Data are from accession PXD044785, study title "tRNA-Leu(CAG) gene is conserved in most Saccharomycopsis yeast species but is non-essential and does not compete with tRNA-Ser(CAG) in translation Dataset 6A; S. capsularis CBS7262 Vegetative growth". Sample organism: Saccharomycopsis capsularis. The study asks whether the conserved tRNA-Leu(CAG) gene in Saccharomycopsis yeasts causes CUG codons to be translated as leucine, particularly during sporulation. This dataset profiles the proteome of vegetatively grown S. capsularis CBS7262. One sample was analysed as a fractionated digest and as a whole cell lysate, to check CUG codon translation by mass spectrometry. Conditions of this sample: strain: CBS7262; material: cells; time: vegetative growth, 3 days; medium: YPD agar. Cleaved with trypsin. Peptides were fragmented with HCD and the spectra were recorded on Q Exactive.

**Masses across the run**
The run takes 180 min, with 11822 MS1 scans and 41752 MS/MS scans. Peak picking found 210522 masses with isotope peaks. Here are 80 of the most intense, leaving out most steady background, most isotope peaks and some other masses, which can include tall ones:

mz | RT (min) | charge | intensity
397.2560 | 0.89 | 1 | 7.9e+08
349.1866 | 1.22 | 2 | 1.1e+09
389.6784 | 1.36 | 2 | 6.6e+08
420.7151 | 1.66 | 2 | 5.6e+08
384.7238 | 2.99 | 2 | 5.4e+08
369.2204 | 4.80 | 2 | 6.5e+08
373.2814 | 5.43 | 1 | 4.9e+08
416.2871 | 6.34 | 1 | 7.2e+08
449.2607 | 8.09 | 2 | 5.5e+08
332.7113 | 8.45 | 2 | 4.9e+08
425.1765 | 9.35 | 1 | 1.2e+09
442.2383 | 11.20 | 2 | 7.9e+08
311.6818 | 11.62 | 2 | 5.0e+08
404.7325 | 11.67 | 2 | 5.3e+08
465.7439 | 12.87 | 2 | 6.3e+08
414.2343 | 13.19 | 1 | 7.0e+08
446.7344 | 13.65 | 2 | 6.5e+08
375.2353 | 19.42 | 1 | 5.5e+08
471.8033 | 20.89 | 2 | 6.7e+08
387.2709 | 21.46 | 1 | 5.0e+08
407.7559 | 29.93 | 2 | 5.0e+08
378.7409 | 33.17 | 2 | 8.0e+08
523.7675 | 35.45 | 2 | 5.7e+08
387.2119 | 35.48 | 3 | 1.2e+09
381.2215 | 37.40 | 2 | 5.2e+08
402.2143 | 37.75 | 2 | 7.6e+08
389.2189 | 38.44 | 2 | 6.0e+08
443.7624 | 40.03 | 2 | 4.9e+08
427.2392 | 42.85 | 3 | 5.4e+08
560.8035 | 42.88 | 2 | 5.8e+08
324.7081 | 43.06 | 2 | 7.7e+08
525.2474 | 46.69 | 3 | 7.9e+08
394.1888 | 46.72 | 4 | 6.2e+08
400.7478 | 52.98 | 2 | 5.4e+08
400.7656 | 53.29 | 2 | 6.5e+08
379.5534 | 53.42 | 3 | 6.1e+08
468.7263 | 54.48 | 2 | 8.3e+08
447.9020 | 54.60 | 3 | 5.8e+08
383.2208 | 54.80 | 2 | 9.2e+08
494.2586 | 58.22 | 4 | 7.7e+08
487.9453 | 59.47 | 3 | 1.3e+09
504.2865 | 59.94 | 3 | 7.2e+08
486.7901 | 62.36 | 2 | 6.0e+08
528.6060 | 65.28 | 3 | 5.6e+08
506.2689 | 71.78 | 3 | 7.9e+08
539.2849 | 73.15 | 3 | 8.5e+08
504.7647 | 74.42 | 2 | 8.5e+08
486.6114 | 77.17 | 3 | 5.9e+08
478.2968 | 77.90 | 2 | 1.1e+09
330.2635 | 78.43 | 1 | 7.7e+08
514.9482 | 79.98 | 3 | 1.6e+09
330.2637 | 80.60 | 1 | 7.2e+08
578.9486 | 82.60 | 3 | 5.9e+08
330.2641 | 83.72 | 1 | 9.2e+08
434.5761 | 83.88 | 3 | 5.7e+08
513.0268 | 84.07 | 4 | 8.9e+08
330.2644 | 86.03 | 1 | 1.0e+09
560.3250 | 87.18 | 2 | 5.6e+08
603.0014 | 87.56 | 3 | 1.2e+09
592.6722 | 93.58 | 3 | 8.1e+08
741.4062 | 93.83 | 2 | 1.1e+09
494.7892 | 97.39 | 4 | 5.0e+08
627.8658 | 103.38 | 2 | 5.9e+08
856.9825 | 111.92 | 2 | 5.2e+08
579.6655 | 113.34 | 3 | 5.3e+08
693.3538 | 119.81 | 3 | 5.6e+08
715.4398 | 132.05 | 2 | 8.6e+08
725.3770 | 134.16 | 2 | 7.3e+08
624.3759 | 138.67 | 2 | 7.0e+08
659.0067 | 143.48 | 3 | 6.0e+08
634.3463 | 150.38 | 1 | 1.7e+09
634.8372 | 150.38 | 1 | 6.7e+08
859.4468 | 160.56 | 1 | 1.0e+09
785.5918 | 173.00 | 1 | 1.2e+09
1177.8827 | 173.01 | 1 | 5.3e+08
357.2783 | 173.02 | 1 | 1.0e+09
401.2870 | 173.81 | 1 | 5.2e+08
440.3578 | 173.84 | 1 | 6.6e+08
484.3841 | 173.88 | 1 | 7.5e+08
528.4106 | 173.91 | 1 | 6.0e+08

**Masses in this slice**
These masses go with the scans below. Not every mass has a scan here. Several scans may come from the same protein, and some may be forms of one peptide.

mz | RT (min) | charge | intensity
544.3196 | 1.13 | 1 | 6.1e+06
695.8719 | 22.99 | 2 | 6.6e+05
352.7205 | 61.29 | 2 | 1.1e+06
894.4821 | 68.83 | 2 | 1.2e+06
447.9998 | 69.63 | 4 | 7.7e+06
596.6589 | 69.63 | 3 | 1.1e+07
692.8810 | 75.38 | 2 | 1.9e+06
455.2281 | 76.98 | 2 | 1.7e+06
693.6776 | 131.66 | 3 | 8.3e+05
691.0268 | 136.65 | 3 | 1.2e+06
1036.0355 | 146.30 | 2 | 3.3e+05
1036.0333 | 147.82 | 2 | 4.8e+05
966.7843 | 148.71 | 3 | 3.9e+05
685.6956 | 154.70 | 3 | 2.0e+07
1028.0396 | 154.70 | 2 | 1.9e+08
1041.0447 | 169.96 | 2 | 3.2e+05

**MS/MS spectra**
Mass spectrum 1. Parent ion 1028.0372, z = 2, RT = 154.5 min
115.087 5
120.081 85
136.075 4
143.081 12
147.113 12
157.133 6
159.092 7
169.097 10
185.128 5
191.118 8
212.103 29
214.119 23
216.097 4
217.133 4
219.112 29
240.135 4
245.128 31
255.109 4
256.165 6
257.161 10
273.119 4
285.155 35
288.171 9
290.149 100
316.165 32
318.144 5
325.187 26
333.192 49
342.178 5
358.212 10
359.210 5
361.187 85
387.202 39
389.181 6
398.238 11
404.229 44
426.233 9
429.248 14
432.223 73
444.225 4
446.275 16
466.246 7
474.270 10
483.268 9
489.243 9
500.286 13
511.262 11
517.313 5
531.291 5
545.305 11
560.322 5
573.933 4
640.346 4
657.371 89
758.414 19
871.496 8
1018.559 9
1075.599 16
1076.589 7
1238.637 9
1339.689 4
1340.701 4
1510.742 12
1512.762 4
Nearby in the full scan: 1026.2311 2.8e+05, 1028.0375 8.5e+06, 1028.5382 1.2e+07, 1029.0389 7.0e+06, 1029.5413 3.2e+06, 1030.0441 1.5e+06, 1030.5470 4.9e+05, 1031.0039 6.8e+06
Assignment: AAFAAIGNTYGFLTPNLWK
ID confidence: 99%
From: Small ribosomal subunit protein uS5 (DASC09_004760, A0AAV5QEY5, Saccharomycopsis crataegensis)
Peak identities: a2 115.087, imm(F) 120.081, imm(Y) 136.075, b2 143.081, y1 147.113, int AI-CO 157.133, imm(W) 159.092, int AI 185.128, int AF-CO 191.118, int PN 212.103, int NT 216.097, int AF 219.112, int GNT-H2O 255.109, int AAI 256.165, int GNT 273.119, int IGN 285.155, b3 290.149, y2-NH3 316.165, int PNL 325.187, y2 333.192, b4 361.187, a5 404.229, int LTPN 426.233, y3-NH3 429.248, b5 432.223, y3 446.275, int PNLW 511.262, a6 517.313, b6 545.305, y4 560.322, y5-NH3 640.346, y5 657.371, y6 758.414, y7 871.496, y8 1018.559, y9 1075.599, y10 1238.637, y11 1339.689, y11 M+1 1340.701, y13 1510.742

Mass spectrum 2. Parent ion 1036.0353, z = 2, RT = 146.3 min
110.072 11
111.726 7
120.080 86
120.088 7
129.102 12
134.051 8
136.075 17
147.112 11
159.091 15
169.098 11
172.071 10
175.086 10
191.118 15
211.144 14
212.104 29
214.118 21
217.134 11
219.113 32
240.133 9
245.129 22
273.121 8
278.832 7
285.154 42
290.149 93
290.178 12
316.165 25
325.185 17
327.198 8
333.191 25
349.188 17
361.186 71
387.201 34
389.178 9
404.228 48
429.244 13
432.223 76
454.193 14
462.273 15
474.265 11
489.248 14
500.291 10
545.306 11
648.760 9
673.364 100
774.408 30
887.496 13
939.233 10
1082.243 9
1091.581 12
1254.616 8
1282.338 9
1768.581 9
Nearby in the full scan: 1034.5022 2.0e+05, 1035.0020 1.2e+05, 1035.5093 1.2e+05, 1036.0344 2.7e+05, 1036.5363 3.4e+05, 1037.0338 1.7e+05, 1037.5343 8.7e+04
Assignment: AAFAAIGNTYGFLTP(ox)NLWK
ID confidence: 40%
Next best: AAFAAIGNTYGFLTPNLW(ox)K [25%]; anything else [35%]
Positional isomers that this scan does not fully resolve.
From: Small ribosomal subunit protein uS5 (DASC09_004760, A0AAV5QEY5, Saccharomycopsis crataegensis), if the peptide is right
Peak identities for the first candidate: imm(F) 120.080, y1-H2O 129.102, imm(Y) 136.075, y1 147.112, imm(W) 159.091, int GN 172.071, int AF-CO 191.118, int AF 219.113, int IGN 285.154, b3 290.149, y2-NH3 316.165, y2 333.191, b4 361.186, a5 404.228, y3-NH3 429.244, b5 432.223, b6 545.306, y5 673.364, y6 774.408, y7 887.496, y9 1091.581

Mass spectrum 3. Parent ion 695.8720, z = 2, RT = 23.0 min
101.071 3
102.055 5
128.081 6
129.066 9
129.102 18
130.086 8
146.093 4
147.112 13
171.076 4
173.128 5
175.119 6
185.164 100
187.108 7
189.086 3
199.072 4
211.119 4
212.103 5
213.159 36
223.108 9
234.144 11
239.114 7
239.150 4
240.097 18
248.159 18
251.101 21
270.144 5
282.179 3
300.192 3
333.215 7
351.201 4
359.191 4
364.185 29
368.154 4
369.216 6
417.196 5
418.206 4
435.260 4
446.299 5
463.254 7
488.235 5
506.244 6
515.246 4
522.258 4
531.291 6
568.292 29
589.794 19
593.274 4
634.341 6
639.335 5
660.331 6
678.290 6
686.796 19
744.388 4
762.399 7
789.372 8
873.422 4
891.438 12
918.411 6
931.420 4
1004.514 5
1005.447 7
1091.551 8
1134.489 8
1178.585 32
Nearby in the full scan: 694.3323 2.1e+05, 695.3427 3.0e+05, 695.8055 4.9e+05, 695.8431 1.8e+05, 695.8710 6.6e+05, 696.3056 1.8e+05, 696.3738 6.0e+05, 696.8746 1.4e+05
Assignment: IVSSIEQKEE(me)SK
ID confidence: 75%
Next best: IVSSIEQKE(me)ESK [10%]; anything else [15%]
Positional isomers that this scan does not fully resolve.
From: 14-3-3 family protein (DASC09_063320, A0AAV5QVW4, Saccharomycopsis crataegensis)
Peak identities for the first candidate: imm(Q) 101.071, imm(E) 102.055, y1-H2O 129.102, y1-NH3 130.086, y1 147.112, a2 185.164, int VS 187.108, b2 213.159, y2 234.144, b3-H2O 282.179, b3 300.192, y3-H2O 359.191, b4-H2O 369.216, int SSIE 417.196, y4-H2O 488.235, y4 506.244, int EQKE 515.246, y10^2+ 589.794, y5 634.341, y11^2+ 639.335, y6-H2O 744.388, y6 762.399, y7-H2O 873.422, y7 891.438, y8 1004.514, y9 1091.551, y10 1178.585

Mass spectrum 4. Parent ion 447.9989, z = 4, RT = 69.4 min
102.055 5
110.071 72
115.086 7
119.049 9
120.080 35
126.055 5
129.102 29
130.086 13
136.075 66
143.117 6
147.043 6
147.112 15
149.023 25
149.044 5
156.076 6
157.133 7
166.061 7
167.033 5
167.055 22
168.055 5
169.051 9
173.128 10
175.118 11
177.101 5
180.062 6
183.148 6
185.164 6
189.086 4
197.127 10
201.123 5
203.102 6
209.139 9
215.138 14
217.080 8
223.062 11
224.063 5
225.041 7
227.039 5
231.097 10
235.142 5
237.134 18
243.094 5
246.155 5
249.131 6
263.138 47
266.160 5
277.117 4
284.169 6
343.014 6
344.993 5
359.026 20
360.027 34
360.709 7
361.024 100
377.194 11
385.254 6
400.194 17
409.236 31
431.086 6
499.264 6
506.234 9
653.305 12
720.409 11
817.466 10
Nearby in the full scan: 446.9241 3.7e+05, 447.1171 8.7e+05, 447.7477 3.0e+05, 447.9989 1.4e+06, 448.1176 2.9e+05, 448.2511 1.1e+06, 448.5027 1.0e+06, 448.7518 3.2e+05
Assignment: AASDVAITELPPTHPIR as its M+1 isotope
ID confidence: 25%
Next best: anything else [75%]
From: 14-3-3 family protein (DASC09_063320, A0AAV5QVW4, Saccharomycopsis crataegensis), if the peptide is right
Peak identities: imm(E) 102.055, imm(H) 110.071, a2 115.086, y1 175.118, y6^2+ 360.709, y3 385.254, y7^2+ 409.236, y6 720.409, y7 817.466

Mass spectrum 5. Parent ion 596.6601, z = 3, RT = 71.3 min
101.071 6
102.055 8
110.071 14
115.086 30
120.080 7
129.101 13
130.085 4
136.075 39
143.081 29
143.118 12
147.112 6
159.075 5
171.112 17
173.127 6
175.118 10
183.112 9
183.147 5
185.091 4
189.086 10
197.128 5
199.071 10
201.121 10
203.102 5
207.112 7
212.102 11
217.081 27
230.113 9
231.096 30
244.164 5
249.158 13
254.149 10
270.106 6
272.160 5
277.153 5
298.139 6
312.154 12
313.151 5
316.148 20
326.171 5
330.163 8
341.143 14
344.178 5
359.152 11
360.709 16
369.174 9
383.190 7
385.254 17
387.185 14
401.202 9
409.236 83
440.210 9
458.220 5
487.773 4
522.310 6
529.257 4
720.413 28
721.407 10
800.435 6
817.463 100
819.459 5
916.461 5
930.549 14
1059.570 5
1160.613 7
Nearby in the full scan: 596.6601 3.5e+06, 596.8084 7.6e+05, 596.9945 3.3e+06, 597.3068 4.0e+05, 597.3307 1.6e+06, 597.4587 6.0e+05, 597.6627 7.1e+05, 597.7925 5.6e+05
Assignment: AASDVAITELPPTHPIR
ID confidence: 99%
From: 14-3-3 family protein (DASC09_063320, A0AAV5QVW4, Saccharomycopsis crataegensis)
Peak identities: imm(E) 102.055, imm(H) 110.071, a2 115.086, b2 143.081, int VA-CO 143.118, int AS 159.075, int VA 171.112, y1 175.118, int TE-CO 203.102, b3-H2O 212.102, b3 230.113, int TE 231.096, int ITE-H2O 326.171, int ITE 344.178, y6^2+ 360.709, y3 385.254, y7^2+ 409.236, y4 522.310, y6 720.413, y7-NH3 800.435, y7 817.463, y8 930.549

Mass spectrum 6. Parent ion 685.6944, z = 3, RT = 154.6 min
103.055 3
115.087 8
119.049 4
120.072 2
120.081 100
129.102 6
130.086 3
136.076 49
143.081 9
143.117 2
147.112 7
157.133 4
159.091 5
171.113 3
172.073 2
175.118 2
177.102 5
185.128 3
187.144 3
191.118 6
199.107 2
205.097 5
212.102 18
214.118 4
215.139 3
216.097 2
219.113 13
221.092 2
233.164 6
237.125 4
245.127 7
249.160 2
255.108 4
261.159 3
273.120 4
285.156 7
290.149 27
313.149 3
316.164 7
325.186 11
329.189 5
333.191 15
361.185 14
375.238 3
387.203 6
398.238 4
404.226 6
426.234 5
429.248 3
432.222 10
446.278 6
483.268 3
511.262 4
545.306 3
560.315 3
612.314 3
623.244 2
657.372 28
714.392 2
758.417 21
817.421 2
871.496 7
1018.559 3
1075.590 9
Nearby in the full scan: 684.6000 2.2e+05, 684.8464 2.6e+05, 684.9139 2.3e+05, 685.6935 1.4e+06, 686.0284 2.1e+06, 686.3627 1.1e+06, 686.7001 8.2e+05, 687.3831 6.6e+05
The same neutral mass as scan 1, in a different charge state and at about the same time. Recurring here: scan 1's y2, y3, y4, y5, y6, y7, y8 and y9.
Assignment: AAFAAIGNTYGFLTPNLWK
ID confidence: 99%
From: Small ribosomal subunit protein uS5 (DASC09_004760, A0AAV5QEY5, Saccharomycopsis crataegensis)
Peak identities: a2 115.087, imm(F) 120.081, y1-H2O 129.102, y1-NH3 130.086, imm(Y) 136.076, b2 143.081, int IG-CO 143.117, y1 147.112, int AI-CO 157.133, imm(W) 159.091, int IG 171.113, int GN 172.073, int GF-CO 177.102, int AI 185.128, int LT-CO 187.144, int AF-CO 191.118, int TP 199.107, int GF 205.097, int PN 212.102, int LT 215.139, int NT 216.097, int AF 219.113, int YG 221.092, int FL-CO 233.164, int GNT-H2O 255.108, int FL 261.159, int GNT 273.120, int IGN 285.156, b3 290.149, int TPN 313.149, y2-NH3 316.164, int PNL 325.186, y5^2+ 329.189, y2 333.191, b4 361.185, a5 404.226, int LTPN 426.234, y3-NH3 429.248, b5 432.222, y3 446.278, int PNLW 511.262, b6 545.306, y4 560.315, y5 657.372, y6 758.417, b9 817.421, y7 871.496, y8 1018.559, y9 1075.590

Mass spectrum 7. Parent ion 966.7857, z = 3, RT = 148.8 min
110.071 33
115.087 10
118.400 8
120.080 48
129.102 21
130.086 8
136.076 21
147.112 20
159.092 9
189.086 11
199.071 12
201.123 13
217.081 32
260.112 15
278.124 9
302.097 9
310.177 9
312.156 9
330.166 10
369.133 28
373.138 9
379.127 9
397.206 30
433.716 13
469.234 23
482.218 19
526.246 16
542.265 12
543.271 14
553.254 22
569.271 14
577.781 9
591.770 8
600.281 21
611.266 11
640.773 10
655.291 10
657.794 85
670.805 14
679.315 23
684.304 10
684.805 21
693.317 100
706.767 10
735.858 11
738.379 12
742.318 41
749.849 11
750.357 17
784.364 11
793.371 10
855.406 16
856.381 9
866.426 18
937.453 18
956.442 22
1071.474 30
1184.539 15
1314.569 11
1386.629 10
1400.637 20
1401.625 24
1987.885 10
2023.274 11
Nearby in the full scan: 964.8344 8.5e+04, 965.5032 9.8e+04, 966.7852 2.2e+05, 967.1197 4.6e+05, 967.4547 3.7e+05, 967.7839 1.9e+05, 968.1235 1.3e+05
Assignment: AC(cam)HLAK(cam)QAFDDAISELDTLSEESYK
ID confidence: 90%
From: 14-3-3 family protein (DASC09_063320, A0AAV5QVW4, Saccharomycopsis crataegensis)
Peak identities: imm(H) 110.071, imm(F) 120.080, y1-H2O 129.102, y1-NH3 130.086, imm(Y) 136.076, y1 147.112, int SE-CO 189.086, int SE-H2O 199.071, int IS 201.123, int SE 217.081, int DDA 302.097, y2 310.177, int ISE-H2O 312.156, int ISE 330.166, b3 369.133, y3 397.206, b7^2+ 433.716, b8^2+ 469.234, b4 482.218, y4 526.246, b5 553.254, b10-NH3^2+ 591.770, b10^2+ 600.281, y5 655.291, b11^2+ 657.794, b12-H2O^2+ 684.304, b12-NH3^2+ 684.805, b12^2+ 693.317, b6 738.379, y6 742.318, b13^2+ 749.849, b13^2+ M+1 750.357, b14-H2O^2+ 784.364, b14^2+ 793.371, y7 855.406, b7 866.426, b8 937.453, y8 956.442, y9 1071.474, y10 1184.539, b11 1314.569, y12 1400.637

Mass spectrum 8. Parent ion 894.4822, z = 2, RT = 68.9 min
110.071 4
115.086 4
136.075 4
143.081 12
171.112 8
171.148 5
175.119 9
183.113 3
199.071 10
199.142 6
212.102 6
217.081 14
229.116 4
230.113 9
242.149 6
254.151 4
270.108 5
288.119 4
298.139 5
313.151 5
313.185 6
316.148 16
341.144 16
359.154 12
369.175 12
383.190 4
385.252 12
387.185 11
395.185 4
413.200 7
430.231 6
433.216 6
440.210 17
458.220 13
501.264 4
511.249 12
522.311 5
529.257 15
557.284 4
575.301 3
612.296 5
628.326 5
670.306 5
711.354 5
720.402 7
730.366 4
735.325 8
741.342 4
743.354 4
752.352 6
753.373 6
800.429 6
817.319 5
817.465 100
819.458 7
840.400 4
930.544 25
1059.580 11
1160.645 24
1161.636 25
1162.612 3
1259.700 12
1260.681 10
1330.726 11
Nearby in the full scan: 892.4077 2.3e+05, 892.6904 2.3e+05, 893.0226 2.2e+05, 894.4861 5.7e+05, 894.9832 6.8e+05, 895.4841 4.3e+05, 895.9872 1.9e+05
The same neutral mass as scan 5, in a different charge state, but 2 min earlier. Shared peaks include that scan's b2, b3, y1, y3, y4, y6, y7 and y8.
Assignment: AASDVAITELPPTHPIR
ID confidence: 99%
From: 14-3-3 family protein (DASC09_063320, A0AAV5QVW4, Saccharomycopsis crataegensis)
Peak identities: imm(H) 110.071, a2 115.086, b2 143.081, int VA 171.112, y1 175.119, b3-H2O 212.102, b3 230.113, y3 385.252, int PPTH 433.216, y4 522.311, b7 628.326, b8-H2O 711.354, y6 720.402, y7-NH3 800.429, y7 817.465, b9-H2O 840.400, y8 930.544, y9 1059.580, y10 1160.645

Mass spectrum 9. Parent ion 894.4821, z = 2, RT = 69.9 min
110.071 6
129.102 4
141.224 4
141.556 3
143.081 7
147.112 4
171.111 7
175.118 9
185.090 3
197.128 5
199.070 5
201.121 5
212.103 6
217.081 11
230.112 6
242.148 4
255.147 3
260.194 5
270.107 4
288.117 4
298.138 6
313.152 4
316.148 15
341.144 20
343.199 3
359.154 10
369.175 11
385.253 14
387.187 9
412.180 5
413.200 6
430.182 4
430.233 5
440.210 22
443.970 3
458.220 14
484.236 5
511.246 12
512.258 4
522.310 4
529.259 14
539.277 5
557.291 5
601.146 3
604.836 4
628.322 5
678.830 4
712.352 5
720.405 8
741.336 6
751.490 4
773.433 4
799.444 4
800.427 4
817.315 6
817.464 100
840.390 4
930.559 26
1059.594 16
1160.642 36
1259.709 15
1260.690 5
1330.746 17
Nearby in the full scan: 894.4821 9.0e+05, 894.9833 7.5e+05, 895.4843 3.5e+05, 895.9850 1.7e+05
The same precursor as scan 8. Shared peaks include that scan's y1, y3, y4, y6, y7, y8, y9 and y10.
Assignment: AASDVAITELPPTHPIR
ID confidence: 98%
From: 14-3-3 family protein (DASC09_063320, A0AAV5QVW4, Saccharomycopsis crataegensis)
Peak identities: imm(H) 110.071, b2 143.081, int VA 171.111, y1 175.118, b3-H2O 212.103, b3 230.112, y3 385.253, y4 522.310, b7 628.322, y6 720.405, y7-H2O 799.444, y7-NH3 800.427, y7 817.464, b9-H2O 840.390, y8 930.559, y9 1059.594, y10 1160.642

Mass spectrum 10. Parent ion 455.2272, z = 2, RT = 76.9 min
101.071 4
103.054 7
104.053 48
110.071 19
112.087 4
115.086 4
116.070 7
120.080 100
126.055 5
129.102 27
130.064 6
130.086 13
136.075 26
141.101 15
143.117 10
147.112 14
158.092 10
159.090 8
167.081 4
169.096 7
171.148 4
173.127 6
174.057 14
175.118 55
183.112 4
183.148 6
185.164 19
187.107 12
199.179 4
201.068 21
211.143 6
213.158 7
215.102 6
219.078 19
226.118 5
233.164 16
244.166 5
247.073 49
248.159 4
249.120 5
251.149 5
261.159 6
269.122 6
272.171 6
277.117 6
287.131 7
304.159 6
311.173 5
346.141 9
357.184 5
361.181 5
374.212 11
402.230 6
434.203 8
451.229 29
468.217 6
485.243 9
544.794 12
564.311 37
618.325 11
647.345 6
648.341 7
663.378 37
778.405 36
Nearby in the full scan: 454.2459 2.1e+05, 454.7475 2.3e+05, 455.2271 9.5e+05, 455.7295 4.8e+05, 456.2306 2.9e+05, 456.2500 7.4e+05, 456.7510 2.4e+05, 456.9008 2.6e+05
Assignment: MDVIFER
ID confidence: 99%
From: Mss51 protein (DASC09_055850, A0AAV5QU53, Saccharomycopsis crataegensis)
Peak identities: imm(M) 104.053, imm(R-NH3) 112.087, imm(F) 120.080, y1-NH3 158.092, y1 175.118, int VI-CO 185.164, int DV-CO 187.107, int VI 213.158, int DV 215.102, a2 219.078, int IF-CO 233.164, b2 247.073, int FE-CO 249.120, int IF 261.159, int FE 277.117, y2-NH3 287.131, y2 304.159, b3 346.141, y3-NH3 434.203, y3 451.229, y4 564.311, y5 663.378, y6 778.405

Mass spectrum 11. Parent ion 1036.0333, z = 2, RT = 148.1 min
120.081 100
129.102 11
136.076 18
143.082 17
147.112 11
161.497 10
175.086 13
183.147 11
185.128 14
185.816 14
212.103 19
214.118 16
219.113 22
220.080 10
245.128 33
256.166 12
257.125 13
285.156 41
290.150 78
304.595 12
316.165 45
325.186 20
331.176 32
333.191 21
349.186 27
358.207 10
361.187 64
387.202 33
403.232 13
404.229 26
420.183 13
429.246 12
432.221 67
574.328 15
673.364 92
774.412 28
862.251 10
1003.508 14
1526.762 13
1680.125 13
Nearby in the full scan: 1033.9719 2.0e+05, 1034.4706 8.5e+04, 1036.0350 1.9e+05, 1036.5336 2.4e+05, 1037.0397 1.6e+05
Assignment: AAFAAIGNTYGFLTPNLW(ox)K
ID confidence: 40%
Next best: AAFAAIGNTYGFLTP(ox)NLWK [30%]; anything else [30%]
Positional isomers that this scan does not fully resolve.
From: Small ribosomal subunit protein uS5 (DASC09_004760, A0AAV5QEY5, Saccharomycopsis crataegensis), if the peptide is right
Peak identities for the first candidate: imm(F) 120.081, y1-H2O 129.102, imm(Y) 136.076, b2 143.082, y1 147.112, int AI 185.128, int PN 212.103, int AF 219.113, int AAI 256.166, int IGN 285.156, b3 290.150, int LW(ox) 316.165, int PNL 325.186, y2-H2O 331.176, a4 333.191, y2 349.186, b4 361.187, int FAAI 403.232, a5 404.229, b5 432.221, y5 673.364, y6 774.412, y13 1526.762

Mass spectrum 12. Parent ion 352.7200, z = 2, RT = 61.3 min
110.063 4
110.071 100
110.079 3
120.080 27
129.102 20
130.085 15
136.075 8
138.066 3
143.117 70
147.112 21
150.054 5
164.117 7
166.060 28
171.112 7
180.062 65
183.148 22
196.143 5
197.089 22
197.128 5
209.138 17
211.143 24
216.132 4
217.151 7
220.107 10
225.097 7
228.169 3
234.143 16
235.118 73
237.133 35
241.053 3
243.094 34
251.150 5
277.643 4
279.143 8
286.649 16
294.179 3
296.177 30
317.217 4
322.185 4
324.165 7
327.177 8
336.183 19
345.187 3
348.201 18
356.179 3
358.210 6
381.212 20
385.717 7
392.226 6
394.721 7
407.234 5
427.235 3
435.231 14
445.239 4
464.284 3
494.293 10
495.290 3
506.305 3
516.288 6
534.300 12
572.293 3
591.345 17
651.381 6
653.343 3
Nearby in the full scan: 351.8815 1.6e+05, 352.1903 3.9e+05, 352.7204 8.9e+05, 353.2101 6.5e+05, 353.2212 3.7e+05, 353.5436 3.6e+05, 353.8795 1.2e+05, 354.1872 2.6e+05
Assignment: no reliable match

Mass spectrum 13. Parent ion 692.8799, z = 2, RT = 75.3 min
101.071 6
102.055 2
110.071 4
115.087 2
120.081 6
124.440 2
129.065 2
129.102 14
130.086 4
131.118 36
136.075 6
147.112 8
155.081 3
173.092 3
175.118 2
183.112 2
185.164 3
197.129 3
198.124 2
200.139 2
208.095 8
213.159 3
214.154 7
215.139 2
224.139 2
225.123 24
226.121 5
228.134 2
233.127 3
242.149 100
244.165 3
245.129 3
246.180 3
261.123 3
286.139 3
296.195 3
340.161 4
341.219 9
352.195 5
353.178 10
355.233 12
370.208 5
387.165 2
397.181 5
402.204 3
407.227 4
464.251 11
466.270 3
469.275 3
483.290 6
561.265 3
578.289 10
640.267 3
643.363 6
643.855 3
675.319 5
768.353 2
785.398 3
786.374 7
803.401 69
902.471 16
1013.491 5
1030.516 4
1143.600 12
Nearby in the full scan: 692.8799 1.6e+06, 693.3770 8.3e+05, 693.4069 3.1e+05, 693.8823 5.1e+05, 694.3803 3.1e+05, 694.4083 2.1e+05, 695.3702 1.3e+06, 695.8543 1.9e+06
Assignment: LQLQVPQNGPYK
ID confidence: 99%
From: ATP phosphoribosyltransferase (DASC09_003410, A0AAV5QEK1, Saccharomycopsis crataegensis)
Peak identities: imm(Q) 101.071, y1-H2O 129.102, y1-NH3 130.086, imm(Y) 136.075, y1 147.112, int GP 155.081, int VP 197.129, int QV-CO 200.139, a2 214.154, b2-H2O 224.139, b2-NH3 225.123, int QV 228.134, int PY-CO 233.127, b2 242.149, int PY 261.123, int PQN 340.161, int LQV 341.219, b3 355.233, int QLQ 370.208, int PQNG 397.181, y7^2+ 402.204, y3 407.227, y4 464.251, int QLQV 469.275, b4 483.290, y5-NH3 561.265, y5 578.289, y7-NH3 786.374, y7 803.401, y8 902.471, y9-NH3 1013.491, y10 1143.600

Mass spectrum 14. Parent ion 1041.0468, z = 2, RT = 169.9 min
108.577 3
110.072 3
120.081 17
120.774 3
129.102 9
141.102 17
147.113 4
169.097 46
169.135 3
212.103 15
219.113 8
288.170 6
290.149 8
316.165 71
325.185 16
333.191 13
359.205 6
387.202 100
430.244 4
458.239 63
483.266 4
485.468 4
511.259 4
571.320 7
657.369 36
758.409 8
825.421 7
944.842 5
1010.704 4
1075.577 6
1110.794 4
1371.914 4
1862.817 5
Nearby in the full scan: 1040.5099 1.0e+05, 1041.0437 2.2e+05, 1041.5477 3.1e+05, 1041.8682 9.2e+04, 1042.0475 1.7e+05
Compared with scan 6, this peptide measures about 26.02 Da heavier. The peaks in common include scan 6's y1, y2, y5 and y6. Shifted by that mass: scan 6's b2 to 169.097, b3 to 316.165, b4 to 387.202, b5 to 458.239, b6 to 571.320.
Assignment: (+26)-AAFAAIGNTYGFLTPNLWK
ID confidence: 90%
From: Small ribosomal subunit protein uS5 (DASC09_004760, A0AAV5QEY5, Saccharomycopsis crataegensis)
Peak identities: imm(F) 120.081, y1-H2O 129.102, a2 141.102, y1 147.113, b2 169.097, int PN 212.103, int AF 219.113, a3 288.170, int AFA 290.149, b3 316.165, int PNL 325.185, y2 333.191, a4 359.205, b4 387.202, a5 430.244, b5 458.239, b6 571.320, y5 657.369, y6 758.409, b9-H2O 825.421

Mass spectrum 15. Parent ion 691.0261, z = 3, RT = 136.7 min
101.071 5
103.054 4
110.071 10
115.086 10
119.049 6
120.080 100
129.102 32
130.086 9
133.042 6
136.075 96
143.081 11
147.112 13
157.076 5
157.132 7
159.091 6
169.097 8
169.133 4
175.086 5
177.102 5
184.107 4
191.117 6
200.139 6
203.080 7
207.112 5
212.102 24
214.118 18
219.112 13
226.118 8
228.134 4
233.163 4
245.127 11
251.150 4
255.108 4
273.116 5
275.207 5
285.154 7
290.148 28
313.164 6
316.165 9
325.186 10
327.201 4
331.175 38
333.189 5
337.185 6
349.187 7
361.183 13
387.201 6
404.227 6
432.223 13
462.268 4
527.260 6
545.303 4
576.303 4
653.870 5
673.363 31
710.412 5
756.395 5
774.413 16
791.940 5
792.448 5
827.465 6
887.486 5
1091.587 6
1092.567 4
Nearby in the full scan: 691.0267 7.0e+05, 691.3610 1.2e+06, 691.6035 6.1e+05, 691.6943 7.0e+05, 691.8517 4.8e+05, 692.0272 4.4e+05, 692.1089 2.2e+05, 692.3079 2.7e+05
Compared with scan 6, this peptide measures about 16.00 Da heavier. Recurring here: scan 6's b2, b3, b4, b5, b6 and y1. Moved by the same mass, divided by the ion's charge: that scan's y2 to 349.187, y3 to 462.268, y4 to 576.303, y5 to 673.363, y5^2+ to 337.185.
Assignment: AAFAAIGNTYGFLTPNLW(ox)K
ID confidence: 60%
Next best: AAFAAIGNTYGFLTP(ox)NLWK [10%]; anything else [30%]
Positional isomers that this scan does not fully resolve.
From: Small ribosomal subunit protein uS5 (DASC09_004760, A0AAV5QEY5, Saccharomycopsis crataegensis), if the peptide is right
Peak identities for the first candidate: a2 115.086, imm(F) 120.080, y1-H2O 129.102, y1-NH3 130.086, imm(Y) 136.075, b2 143.081, y1 147.112, imm(W) 159.091, int PN-CO 184.107, int AF-CO 191.117, int NL-CO 200.139, int PN 212.102, int AF 219.112, int NL 228.134, int GNT-H2O 255.108, int GNT 273.116, int IGN 285.154, b3 290.148, int LW(ox) 316.165, int PNL 325.186, y2-H2O 331.175, a4 333.189, y5^2+ 337.185, y2 349.187, b4 361.183, a5 404.227, b5 432.223, y3 462.268, int PNLW(ox) 527.260, b6 545.303, y4 576.303, y5 673.363, y6-H2O 756.395, y6 774.413, y7 887.486, y9 1091.587

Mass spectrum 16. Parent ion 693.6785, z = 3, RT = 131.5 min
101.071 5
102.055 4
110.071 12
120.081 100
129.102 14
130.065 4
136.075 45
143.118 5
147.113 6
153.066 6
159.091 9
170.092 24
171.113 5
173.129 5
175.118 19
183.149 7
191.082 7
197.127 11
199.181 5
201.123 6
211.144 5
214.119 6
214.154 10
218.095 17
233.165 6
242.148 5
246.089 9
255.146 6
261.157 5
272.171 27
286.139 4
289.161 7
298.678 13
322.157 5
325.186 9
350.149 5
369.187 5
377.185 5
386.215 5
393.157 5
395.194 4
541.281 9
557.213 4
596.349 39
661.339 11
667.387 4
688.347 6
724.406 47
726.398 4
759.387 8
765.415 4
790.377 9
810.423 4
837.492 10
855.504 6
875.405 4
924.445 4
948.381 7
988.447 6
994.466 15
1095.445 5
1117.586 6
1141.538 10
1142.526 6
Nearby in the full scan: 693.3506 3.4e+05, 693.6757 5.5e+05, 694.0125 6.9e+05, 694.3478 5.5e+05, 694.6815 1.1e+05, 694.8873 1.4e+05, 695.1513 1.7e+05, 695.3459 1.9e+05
Assignment: M(ox)TGNHIYDFFLGAPLNPR
ID confidence: 98%
From: Delta(24(24(1)))-sterol reductase (DASC09_059480, A0AAV5QVQ9, Saccharomycopsis crataegensis)
Peak identities: imm(H) 110.071, imm(F) 120.081, imm(Y) 136.075, int LG-CO 143.118, int LG 171.113, y1 175.118, int PL-CO 183.149, int PL 211.144, int FL-CO 233.165, int LGA 242.148, y2-NH3 255.146, int FL 261.157, y2 272.171, y5^2+ 298.678, int PLN 325.186, y3-NH3 369.187, y3 386.215, b5 557.213, y5 596.349, y6 667.387, y7 724.406, y8 837.492, b8 948.381, b9 1095.445

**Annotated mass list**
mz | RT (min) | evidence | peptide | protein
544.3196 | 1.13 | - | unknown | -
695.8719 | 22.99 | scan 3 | IVSSIEQKEE(me)SK (site uncertain) | 14-3-3 family protein (A0AAV5QVW4)
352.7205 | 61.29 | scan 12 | unknown | -
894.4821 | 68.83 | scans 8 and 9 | AASDVAITELPPTHPIR | 14-3-3 family protein (A0AAV5QVW4)
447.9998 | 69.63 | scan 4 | AASDVAITELPPTHPIR as its M+1 isotope (only a guess) | 14-3-3 family protein (A0AAV5QVW4), if the peptide is right
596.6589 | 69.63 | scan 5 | AASDVAITELPPTHPIR | 14-3-3 family protein (A0AAV5QVW4)
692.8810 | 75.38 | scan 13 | LQLQVPQNGPYK | ATP phosphoribosyltransferase (A0AAV5QEK1)
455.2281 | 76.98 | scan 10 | MDVIFER | Mss51 protein (A0AAV5QU53)
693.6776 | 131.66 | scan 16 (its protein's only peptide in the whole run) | M(ox)TGNHIYDFFLGAPLNPR | Delta(24(24(1)))-sterol reductase (A0AAV5QVQ9) (rests on one peptide)
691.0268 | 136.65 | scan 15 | AAFAAIGNTYGFLTPNLW(ox)K (uncertain) | Small ribosomal subunit protein uS5 (A0AAV5QEY5), if the peptide is right
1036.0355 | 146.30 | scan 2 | AAFAAIGNTYGFLTP(ox)NLWK (only a guess) | Small ribosomal subunit protein uS5 (A0AAV5QEY5), if the peptide is right
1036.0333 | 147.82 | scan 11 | AAFAAIGNTYGFLTPNLW(ox)K (only a guess) | Small ribosomal subunit protein uS5 (A0AAV5QEY5), if the peptide is right
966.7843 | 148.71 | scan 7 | AC(cam)HLAK(cam)QAFDDAISELDTLSEESYK | 14-3-3 family protein (A0AAV5QVW4)
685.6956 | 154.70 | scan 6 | AAFAAIGNTYGFLTPNLWK | Small ribosomal subunit protein uS5 (A0AAV5QEY5)
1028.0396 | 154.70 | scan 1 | AAFAAIGNTYGFLTPNLWK | Small ribosomal subunit protein uS5 (A0AAV5QEY5)
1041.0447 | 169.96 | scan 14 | (+26)-AAFAAIGNTYGFLTPNLWK | Small ribosomal subunit protein uS5 (A0AAV5QEY5)

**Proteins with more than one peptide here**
- Scans 3, 5, 7, 8 and 9: 3 peptides of 14-3-3 family protein (DASC09_063320, A0AAV5QVW4, Saccharomycopsis crataegensis). These scans cover residues 63-74, 155-171 and 192-216 of its 257 residues. Scan 4 may belong here too.